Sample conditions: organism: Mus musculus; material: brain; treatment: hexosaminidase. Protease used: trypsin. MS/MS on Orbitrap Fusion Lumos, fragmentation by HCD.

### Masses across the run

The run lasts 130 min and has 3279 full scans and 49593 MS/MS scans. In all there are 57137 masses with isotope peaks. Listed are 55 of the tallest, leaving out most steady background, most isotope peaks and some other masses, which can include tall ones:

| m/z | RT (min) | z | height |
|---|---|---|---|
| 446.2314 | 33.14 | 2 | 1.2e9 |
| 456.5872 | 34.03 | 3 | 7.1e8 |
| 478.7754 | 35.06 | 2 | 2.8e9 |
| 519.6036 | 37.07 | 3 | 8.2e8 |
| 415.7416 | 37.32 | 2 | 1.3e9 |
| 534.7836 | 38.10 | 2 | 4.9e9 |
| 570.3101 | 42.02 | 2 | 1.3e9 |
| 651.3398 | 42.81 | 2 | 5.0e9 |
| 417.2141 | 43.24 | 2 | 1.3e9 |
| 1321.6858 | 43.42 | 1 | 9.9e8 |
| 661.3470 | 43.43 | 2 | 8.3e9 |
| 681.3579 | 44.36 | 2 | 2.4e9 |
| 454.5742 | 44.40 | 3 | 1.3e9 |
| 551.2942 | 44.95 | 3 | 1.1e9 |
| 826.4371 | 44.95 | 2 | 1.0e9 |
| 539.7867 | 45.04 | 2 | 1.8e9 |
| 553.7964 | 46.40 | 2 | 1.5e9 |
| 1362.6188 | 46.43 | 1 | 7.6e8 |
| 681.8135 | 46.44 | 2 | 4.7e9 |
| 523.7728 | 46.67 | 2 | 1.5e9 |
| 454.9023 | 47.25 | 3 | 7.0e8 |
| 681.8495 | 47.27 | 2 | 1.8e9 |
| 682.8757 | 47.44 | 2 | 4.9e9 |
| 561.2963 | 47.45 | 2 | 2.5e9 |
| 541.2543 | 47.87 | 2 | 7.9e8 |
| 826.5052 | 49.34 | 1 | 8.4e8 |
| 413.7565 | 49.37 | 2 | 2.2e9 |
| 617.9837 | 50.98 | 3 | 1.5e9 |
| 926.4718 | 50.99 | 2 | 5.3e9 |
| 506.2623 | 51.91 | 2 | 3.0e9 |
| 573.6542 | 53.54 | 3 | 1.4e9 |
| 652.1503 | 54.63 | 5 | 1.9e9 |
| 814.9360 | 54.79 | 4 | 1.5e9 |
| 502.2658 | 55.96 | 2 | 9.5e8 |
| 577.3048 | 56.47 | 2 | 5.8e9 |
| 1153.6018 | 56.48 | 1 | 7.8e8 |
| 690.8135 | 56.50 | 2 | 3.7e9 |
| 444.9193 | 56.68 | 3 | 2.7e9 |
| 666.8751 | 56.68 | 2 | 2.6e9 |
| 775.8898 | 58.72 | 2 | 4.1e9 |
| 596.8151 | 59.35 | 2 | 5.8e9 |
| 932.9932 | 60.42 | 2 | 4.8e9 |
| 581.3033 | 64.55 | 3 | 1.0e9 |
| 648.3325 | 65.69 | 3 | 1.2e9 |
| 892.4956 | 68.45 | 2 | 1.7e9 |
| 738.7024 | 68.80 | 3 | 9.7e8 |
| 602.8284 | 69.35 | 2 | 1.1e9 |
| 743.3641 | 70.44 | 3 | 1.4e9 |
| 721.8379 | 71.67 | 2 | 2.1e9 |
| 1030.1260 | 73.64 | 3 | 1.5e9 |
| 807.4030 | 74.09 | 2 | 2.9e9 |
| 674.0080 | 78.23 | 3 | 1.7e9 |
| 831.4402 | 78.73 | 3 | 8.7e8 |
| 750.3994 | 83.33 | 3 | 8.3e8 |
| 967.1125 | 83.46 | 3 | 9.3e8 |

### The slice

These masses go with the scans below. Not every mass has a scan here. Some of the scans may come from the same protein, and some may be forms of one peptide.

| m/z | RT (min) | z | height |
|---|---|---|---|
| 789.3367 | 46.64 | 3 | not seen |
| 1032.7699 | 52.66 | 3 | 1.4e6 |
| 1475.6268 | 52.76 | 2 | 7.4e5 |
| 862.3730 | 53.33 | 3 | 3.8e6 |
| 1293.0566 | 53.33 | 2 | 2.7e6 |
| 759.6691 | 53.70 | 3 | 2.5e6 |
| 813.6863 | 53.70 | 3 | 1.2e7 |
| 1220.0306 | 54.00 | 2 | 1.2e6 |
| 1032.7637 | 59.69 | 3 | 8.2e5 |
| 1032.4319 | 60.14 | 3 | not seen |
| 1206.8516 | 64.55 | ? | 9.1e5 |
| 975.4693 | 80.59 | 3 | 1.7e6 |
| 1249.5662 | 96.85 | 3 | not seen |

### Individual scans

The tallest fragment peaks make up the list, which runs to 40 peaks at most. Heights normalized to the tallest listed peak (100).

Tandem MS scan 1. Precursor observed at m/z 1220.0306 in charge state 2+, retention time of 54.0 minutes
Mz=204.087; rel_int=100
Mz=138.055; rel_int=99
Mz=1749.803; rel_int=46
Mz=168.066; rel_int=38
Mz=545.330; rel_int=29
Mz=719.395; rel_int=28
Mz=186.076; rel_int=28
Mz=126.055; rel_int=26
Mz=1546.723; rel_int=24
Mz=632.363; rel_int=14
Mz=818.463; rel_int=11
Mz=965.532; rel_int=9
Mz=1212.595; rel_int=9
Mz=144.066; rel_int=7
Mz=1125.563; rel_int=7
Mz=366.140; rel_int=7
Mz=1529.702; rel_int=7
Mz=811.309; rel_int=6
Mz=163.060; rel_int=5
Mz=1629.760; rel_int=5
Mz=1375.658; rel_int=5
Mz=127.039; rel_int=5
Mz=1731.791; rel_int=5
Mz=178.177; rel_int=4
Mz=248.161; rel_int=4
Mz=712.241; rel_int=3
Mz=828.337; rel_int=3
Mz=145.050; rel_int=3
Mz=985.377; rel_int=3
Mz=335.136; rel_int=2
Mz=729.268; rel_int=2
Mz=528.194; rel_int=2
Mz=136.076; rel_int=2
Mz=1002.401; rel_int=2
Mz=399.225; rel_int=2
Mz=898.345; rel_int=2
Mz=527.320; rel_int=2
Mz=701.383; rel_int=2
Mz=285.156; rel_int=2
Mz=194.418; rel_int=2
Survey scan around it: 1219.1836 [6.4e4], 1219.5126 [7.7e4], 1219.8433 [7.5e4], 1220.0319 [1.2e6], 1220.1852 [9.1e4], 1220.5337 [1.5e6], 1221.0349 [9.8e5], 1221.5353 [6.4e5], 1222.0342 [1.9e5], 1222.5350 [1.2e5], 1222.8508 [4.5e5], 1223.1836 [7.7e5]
Fragment matches:
204.087: ox HexNAc
138.055: ox HexNAc fragment
1749.803: Y1
168.066: ox HexNAc-2H2O
545.330: y5
719.395: y7
186.076: ox HexNAc-H2O
1546.723: Y0
632.363: y6
818.463: y8
965.532: y9
1212.595: y11
144.066: ox HexNAc fragment
1125.563: y10
366.140: ox HexHexNAc
811.309: b7-NH3
1375.658: y12
248.161: y2
712.241: b6-NH3
828.337: b7
985.377: b9-NH3
335.136: b3
729.268: b6
528.194: ox Hex2HexNAc
136.076: immonium Y
1002.401: b9
399.225: int PSIT
898.345: b8-NH3
527.320: y5-H2O
701.383: y7-H2O
ID: GN[Glycan:HexNAc2Hex3]YSC[Carbamidomethyl]FVSSPSITK - good
From: Contactin-1 (Cntn1, P12960)

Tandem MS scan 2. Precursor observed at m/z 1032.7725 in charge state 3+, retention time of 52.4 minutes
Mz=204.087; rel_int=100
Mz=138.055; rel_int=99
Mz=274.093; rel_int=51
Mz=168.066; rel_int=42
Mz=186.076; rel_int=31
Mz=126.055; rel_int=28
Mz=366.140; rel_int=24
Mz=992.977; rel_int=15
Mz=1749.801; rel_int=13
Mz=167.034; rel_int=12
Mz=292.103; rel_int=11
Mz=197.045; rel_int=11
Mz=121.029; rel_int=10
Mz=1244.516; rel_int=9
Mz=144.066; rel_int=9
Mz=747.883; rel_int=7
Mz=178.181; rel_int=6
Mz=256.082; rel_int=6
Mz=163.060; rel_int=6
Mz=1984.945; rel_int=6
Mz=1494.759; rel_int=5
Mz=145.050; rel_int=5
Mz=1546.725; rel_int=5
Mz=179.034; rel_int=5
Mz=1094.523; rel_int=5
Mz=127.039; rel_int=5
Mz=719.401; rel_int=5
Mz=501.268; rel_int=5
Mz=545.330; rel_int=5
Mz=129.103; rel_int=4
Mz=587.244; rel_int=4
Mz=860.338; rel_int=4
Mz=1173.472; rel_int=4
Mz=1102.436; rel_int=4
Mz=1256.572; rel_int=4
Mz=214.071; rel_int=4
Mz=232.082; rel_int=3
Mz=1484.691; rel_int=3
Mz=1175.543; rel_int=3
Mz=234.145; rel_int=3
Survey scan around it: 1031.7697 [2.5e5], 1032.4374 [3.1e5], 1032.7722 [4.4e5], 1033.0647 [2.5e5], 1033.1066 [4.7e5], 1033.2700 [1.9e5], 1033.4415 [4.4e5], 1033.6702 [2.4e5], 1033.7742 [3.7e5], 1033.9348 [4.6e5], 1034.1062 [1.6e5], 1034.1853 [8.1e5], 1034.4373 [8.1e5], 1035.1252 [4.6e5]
Fragment matches: no ion series assigned
ID: unidentified

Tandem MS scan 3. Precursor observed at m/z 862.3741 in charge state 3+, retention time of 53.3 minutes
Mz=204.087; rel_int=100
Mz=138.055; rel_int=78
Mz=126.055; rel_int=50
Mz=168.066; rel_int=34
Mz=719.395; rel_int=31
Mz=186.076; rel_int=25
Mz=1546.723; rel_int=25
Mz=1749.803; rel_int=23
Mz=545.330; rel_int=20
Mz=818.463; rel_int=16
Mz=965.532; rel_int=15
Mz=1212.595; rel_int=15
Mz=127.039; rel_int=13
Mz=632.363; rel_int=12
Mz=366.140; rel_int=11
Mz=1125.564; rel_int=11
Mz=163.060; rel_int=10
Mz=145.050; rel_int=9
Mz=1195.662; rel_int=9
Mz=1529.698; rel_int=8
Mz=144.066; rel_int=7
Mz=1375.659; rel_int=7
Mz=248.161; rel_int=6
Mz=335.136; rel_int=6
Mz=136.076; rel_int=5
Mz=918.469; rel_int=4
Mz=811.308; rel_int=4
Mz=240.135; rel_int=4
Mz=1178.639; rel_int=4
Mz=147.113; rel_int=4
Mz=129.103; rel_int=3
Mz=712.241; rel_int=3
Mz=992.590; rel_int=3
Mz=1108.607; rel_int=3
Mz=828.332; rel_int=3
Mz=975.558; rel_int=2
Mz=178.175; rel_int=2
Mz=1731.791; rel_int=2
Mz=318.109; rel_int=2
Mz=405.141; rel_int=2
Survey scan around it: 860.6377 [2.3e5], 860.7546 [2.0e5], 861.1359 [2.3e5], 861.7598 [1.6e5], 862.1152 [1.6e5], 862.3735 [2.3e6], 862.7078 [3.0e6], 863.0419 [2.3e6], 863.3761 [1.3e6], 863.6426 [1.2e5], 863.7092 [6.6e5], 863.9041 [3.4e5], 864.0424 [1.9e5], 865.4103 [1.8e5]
Fragment matches:
204.087: ox HexNAc
138.055: ox HexNAc fragment
168.066: ox HexNAc-2H2O
719.395: y7
186.076: ox HexNAc-H2O
1546.723: Y0
1749.803: Y1
545.330: y5
818.463: y8
965.532: y9
1212.595: y11
632.363: y6
366.140: ox HexHexNAc
1125.564: y10
144.066: ox HexNAc fragment
1375.659: y12
248.161: y2
335.136: b3
136.076: immonium Y
811.308: b7-NH3
147.113: y1
129.103: y1-H2O
712.241: b6-NH3
828.332: b7
318.109: b3-NH3
405.141: b4-NH3
ID: GNYSC[Carbamidomethyl]FVSSPSITK plus an N-glycan near 1038 Da; its composition is open - good
From: Contactin-1 (Cntn1, P12960)

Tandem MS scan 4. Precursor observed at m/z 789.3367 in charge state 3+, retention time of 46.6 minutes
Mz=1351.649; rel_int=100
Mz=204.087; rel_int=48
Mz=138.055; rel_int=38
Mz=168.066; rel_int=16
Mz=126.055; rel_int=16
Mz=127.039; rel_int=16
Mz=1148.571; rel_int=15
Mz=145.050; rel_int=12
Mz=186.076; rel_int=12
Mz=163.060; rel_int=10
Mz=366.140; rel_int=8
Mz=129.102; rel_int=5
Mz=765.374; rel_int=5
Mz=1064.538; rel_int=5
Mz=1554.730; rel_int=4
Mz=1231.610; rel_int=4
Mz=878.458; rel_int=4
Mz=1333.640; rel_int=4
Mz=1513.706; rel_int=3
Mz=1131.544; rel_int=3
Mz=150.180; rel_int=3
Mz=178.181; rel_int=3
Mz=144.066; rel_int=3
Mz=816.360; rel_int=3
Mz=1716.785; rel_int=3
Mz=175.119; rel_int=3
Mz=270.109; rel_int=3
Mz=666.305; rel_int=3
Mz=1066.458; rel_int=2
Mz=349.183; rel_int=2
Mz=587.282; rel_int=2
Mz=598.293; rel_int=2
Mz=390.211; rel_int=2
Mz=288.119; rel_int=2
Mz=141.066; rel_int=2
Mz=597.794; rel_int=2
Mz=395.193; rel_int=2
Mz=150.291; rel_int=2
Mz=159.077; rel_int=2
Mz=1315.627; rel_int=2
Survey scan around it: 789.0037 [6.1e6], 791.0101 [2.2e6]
Fragment matches:
1351.649: Y1
204.087: ox HexNAc
138.055: ox HexNAc fragment
168.066: ox HexNAc-2H2O
1148.571: Y0
186.076: ox HexNAc-H2O
366.140: ox HexHexNAc
1554.730: Y2
144.066: ox HexNAc fragment
1716.785: Y3
175.119: y1
270.109: b3-H2O
349.183: y3
587.282: b5
288.119: b3
141.066: b2-H2O
159.077: b2
ID: GTEWLVN[Glycan:HexNAc2Hex5]SSR isolated at M+1 - good
From: Contactin-1 (Cntn1, P12960)

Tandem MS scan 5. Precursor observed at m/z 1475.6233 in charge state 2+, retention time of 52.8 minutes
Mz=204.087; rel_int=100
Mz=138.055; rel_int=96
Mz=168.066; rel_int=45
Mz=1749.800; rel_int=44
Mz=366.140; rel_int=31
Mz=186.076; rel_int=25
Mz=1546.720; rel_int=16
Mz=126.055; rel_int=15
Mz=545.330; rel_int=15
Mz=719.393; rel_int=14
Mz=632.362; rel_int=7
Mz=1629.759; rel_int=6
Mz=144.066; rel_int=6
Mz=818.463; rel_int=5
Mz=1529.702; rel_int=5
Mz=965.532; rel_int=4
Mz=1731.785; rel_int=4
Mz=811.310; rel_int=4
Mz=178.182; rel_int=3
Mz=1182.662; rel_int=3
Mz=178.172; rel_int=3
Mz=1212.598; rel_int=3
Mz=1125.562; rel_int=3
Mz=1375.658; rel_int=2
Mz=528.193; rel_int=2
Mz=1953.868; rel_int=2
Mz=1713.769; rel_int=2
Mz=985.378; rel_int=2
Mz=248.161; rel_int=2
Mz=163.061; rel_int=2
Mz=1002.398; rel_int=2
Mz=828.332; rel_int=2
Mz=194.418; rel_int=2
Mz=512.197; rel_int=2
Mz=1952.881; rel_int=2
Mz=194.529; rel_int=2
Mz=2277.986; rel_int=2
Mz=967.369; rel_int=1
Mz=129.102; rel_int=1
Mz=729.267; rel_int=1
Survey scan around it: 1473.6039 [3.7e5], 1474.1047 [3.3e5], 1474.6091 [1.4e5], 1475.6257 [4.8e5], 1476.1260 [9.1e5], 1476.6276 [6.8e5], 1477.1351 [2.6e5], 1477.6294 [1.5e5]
Fragment matches:
204.087: ox HexNAc
138.055: ox HexNAc fragment
168.066: ox HexNAc-2H2O
1749.800: Y1
366.140: ox HexHexNAc
186.076: ox HexNAc-H2O
1546.720: Y0
545.330: y5
719.393: y7
632.362: y6
144.066: ox HexNAc fragment
818.463: y8
965.532: y9
811.310: b7-NH3
1212.598: y11
1125.562: y10
1375.658: y12
528.193: ox Hex2HexNAc
1953.868: Y2 M+1
985.378: b9-NH3
248.161: y2
1002.398: b9
828.332: b7
512.197: ox HexHexNAcFuc
1952.881: Y2
129.102: y1-H2O
729.267: b6
ID: GN[Glycan:HexNAc3Hex4Fuc1]YSC[Carbamidomethyl]FVSSPSITK - good
From: Contactin-1 (Cntn1, P12960)

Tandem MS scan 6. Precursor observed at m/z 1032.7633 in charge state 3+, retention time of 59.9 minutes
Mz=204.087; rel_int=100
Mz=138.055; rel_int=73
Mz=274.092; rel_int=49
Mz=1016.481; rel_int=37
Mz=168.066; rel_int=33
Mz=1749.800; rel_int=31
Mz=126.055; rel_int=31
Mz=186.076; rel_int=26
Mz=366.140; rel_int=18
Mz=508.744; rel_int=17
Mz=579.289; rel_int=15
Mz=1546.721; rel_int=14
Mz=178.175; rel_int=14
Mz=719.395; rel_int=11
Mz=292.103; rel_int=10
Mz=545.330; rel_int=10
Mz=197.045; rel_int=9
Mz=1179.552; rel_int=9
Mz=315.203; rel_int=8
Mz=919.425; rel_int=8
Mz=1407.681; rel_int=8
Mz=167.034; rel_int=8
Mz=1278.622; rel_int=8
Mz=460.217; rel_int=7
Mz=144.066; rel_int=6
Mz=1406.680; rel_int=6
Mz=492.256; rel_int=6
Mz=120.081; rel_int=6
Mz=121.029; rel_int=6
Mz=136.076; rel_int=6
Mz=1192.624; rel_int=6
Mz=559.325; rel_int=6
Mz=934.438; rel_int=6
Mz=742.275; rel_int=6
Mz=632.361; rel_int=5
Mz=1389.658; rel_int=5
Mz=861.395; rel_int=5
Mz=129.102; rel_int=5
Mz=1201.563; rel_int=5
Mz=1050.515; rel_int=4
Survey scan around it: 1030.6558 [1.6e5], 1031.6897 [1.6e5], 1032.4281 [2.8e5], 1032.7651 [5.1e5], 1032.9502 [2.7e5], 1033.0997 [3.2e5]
Fragment matches:
204.087: ox HexNAc
138.055: ox HexNAc fragment
274.092: ox NeuAc-H2O
168.066: ox HexNAc-2H2O
1749.800: Y1
186.076: ox HexNAc-H2O
366.140: ox HexHexNAc
1546.721: Y0
719.395: y7
292.103: ox NeuAc
545.330: y5
144.066: ox HexNAc fragment
120.081: immonium F
136.076: immonium Y
632.361: y6
129.102: y1-H2O
ID: GN[Glycan:HexNAc3Hex4NeuAc1]YSC[Carbamidomethyl]FVSSPSITK isolated at M+1 - good
From: Contactin-1 (Cntn1, P12960)

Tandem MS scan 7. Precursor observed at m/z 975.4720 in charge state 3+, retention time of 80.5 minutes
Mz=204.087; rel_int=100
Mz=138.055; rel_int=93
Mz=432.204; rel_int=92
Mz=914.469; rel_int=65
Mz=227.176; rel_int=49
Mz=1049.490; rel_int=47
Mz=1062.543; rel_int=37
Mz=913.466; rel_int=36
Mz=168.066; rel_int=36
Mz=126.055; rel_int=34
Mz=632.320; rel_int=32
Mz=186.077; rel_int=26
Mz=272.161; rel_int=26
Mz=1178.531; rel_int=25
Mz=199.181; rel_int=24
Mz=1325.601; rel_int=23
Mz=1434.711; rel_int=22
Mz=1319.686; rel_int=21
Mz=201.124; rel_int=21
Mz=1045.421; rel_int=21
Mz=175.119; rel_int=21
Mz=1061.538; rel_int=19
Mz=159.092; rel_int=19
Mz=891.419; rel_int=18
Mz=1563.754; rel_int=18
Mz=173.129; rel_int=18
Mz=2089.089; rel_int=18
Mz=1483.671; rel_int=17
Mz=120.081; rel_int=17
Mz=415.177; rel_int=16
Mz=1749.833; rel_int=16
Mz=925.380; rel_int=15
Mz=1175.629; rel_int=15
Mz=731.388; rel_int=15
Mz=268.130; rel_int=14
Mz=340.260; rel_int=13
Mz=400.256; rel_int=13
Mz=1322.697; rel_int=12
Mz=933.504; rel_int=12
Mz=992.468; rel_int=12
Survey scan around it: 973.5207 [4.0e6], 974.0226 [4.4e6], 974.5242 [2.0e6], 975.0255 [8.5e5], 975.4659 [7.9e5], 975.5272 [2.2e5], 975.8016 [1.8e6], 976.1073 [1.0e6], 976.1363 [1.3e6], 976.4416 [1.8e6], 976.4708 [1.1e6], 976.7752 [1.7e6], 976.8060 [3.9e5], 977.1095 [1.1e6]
Fragment matches: no ion series assigned
ID: unknown

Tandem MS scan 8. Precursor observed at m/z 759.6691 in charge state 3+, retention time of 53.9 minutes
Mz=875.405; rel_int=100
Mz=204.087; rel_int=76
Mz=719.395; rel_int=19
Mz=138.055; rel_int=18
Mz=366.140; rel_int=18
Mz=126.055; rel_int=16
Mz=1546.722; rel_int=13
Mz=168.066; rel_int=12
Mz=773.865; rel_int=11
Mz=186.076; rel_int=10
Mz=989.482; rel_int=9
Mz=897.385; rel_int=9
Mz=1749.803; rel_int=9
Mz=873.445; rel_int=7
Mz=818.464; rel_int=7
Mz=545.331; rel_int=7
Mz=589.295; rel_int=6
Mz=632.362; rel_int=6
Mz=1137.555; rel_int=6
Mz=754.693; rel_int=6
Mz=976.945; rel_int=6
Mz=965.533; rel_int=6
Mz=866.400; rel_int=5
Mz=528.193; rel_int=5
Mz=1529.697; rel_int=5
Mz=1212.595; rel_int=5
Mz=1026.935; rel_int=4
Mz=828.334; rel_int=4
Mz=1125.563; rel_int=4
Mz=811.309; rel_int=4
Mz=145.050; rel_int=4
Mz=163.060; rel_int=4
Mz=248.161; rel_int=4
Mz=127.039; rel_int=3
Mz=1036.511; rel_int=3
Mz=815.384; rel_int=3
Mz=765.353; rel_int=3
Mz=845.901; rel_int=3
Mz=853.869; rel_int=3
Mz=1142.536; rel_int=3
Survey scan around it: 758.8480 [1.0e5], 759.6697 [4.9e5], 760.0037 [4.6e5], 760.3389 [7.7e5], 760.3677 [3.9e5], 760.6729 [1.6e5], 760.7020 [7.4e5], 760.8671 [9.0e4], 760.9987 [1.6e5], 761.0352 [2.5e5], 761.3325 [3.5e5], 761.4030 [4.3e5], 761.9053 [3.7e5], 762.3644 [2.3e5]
Fragment matches:
875.405: Y1²⁺
204.087: ox HexNAc
719.395: y7
138.055: ox HexNAc fragment
366.140: ox HexHexNAc
1546.722: Y0
168.066: ox HexNAc-2H2O
773.865: Y0²⁺
186.076: ox HexNAc-H2O
1749.803: Y1
818.464: y8
545.331: y5
632.362: y6
976.945: Y2²⁺
965.533: y9
528.193: ox Hex2HexNAc
1212.595: y11
828.334: b7
1125.563: y10
811.309: b7-NH3
248.161: y2
ID: GN[Glycan:HexNAc2Hex2]YSC[Carbamidomethyl]FVSSPSITK - good
From: Contactin-1 (Cntn1, P12960)

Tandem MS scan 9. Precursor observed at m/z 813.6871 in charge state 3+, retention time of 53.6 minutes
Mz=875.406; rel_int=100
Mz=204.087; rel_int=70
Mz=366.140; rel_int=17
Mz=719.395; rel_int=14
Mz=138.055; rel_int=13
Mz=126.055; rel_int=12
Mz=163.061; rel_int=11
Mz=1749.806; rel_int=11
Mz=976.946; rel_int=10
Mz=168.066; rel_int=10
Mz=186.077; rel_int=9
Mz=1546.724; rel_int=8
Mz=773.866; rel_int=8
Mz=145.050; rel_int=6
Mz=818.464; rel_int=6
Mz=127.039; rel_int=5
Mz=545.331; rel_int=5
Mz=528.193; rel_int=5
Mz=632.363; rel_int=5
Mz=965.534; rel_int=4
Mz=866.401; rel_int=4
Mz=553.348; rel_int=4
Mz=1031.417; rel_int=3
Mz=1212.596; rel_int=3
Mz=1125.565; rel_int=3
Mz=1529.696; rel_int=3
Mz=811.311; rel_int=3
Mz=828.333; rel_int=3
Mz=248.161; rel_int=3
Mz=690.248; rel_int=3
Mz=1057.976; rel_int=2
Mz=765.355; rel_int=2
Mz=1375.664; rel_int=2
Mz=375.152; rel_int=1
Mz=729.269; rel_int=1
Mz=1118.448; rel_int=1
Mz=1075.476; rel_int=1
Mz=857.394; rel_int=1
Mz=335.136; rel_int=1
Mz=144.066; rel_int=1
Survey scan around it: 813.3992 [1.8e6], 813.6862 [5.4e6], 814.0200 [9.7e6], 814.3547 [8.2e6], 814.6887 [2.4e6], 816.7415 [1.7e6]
Fragment matches:
875.406: Y1²⁺
204.087: ox HexNAc
366.140: ox HexHexNAc
719.395: y7
138.055: ox HexNAc fragment
1749.806: Y1
976.946: Y2²⁺
168.066: ox HexNAc-2H2O
186.077: ox HexNAc-H2O
1546.724: Y0
773.866: Y0²⁺
818.464: y8
545.331: y5
528.193: ox Hex2HexNAc
632.363: y6
965.534: y9
1212.596: y11
1125.565: y10
811.311: b7-NH3
828.333: b7
248.161: y2
1057.976: Y3²⁺
1375.664: y12
729.269: b6
335.136: b3
144.066: ox HexNAc fragment
ID: GN[Glycan:HexNAc2Hex3]YSC[Carbamidomethyl]FVSSPSITK - good
From: Contactin-1 (Cntn1, P12960)

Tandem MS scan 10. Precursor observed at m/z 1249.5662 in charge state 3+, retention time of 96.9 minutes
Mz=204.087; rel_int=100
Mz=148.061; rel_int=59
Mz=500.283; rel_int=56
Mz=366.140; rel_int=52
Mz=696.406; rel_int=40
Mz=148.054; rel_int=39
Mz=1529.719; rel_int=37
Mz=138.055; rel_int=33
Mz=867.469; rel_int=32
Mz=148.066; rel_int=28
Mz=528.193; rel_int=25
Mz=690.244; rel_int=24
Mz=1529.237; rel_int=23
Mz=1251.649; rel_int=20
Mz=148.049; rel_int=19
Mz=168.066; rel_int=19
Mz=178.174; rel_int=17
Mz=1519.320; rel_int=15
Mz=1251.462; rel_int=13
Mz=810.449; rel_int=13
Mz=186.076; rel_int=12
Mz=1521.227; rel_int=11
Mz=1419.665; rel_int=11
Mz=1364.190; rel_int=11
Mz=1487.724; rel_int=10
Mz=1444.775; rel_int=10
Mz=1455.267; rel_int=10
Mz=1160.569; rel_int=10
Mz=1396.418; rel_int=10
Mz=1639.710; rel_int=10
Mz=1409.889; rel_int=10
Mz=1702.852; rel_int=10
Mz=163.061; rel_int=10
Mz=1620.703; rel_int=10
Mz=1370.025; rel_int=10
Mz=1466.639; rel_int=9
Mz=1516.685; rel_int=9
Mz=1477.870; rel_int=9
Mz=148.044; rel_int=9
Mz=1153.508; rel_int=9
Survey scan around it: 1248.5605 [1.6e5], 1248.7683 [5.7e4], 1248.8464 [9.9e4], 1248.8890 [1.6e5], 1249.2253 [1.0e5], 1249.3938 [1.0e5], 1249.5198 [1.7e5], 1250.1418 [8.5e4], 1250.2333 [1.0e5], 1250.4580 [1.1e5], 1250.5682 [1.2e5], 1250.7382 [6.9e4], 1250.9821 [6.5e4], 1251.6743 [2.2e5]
Fragment matches: no ion series assigned
ID: unidentified

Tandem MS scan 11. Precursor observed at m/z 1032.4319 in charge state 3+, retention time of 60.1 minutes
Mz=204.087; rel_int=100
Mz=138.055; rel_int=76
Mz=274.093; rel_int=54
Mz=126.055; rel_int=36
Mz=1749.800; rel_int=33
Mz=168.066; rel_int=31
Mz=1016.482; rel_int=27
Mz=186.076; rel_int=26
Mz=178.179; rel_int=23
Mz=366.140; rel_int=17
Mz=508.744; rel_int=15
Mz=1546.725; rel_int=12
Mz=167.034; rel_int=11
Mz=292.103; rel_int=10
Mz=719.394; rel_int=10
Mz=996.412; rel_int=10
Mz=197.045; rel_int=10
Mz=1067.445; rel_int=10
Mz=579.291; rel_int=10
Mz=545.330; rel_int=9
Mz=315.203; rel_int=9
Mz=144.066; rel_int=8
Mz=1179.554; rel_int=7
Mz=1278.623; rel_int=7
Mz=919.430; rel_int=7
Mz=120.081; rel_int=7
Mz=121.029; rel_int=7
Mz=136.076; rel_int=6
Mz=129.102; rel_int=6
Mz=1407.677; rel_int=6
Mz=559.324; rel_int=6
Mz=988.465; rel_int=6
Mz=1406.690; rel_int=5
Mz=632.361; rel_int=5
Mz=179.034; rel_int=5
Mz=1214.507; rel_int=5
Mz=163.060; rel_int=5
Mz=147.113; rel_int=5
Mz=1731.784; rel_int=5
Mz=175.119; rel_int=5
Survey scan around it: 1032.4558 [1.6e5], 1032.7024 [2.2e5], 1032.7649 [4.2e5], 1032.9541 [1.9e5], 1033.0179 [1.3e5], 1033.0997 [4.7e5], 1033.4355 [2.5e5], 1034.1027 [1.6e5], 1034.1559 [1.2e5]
Fragment matches:
204.087: ox HexNAc
138.055: ox HexNAc fragment
274.093: ox NeuAc-H2O
1749.800: Y1
168.066: ox HexNAc-2H2O
186.076: ox HexNAc-H2O
366.140: ox HexHexNAc
1546.725: Y0
292.103: ox NeuAc
719.394: y7
545.330: y5
144.066: ox HexNAc fragment
120.081: immonium F
136.076: immonium Y
129.102: y1-H2O
632.361: y6
147.113: y1
ID: GN[Glycan:HexNAc3Hex4NeuAc1]YSC[Carbamidomethyl]FVSSPSITK - good
From: Contactin-1 (Cntn1, P12960)

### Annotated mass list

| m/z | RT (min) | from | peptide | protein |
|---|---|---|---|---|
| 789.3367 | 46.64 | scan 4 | GTEWLVN[Glycan:HexNAc2Hex5]SSR isolated at M+1 | Cntn1 |
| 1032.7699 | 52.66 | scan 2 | unknown | - |
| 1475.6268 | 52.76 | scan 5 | GN[Glycan:HexNAc3Hex4Fuc1]YSC[Carbamidomethyl]FVSSPSITK | Cntn1 |
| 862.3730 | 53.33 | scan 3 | GNYSC[Carbamidomethyl]FVSSPSITK plus an N-glycan near 1038 Da; its composition is open | Cntn1 |
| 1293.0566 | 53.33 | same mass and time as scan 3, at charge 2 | GNYSC[Carbamidomethyl]FVSSPSITK with an N-glycan of about 1038 Da, composition not settled | Cntn1 |
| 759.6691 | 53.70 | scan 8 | GN[Glycan:HexNAc2Hex2]YSC[Carbamidomethyl]FVSSPSITK | Cntn1 |
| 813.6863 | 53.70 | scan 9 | GN[Glycan:HexNAc2Hex3]YSC[Carbamidomethyl]FVSSPSITK | Cntn1 |
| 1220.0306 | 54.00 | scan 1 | GN[Glycan:HexNAc2Hex3]YSC[Carbamidomethyl]FVSSPSITK | Cntn1 |
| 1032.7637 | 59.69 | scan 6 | GN[Glycan:HexNAc3Hex4NeuAc1]YSC[Carbamidomethyl]FVSSPSITK isolated at M+1 | Cntn1 |
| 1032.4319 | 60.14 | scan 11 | GN[Glycan:HexNAc3Hex4NeuAc1]YSC[Carbamidomethyl]FVSSPSITK | Cntn1 |
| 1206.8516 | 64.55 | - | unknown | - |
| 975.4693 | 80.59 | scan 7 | unknown | - |
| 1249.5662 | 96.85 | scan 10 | unknown | - |

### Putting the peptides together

- Scans 1, 3, 4, 5, 6, 8, 9 and 11: 2 peptides of Contactin-1 (Cntn1, P12960). These scans cover residues 207-220 and 451-460 of its 1020 residues.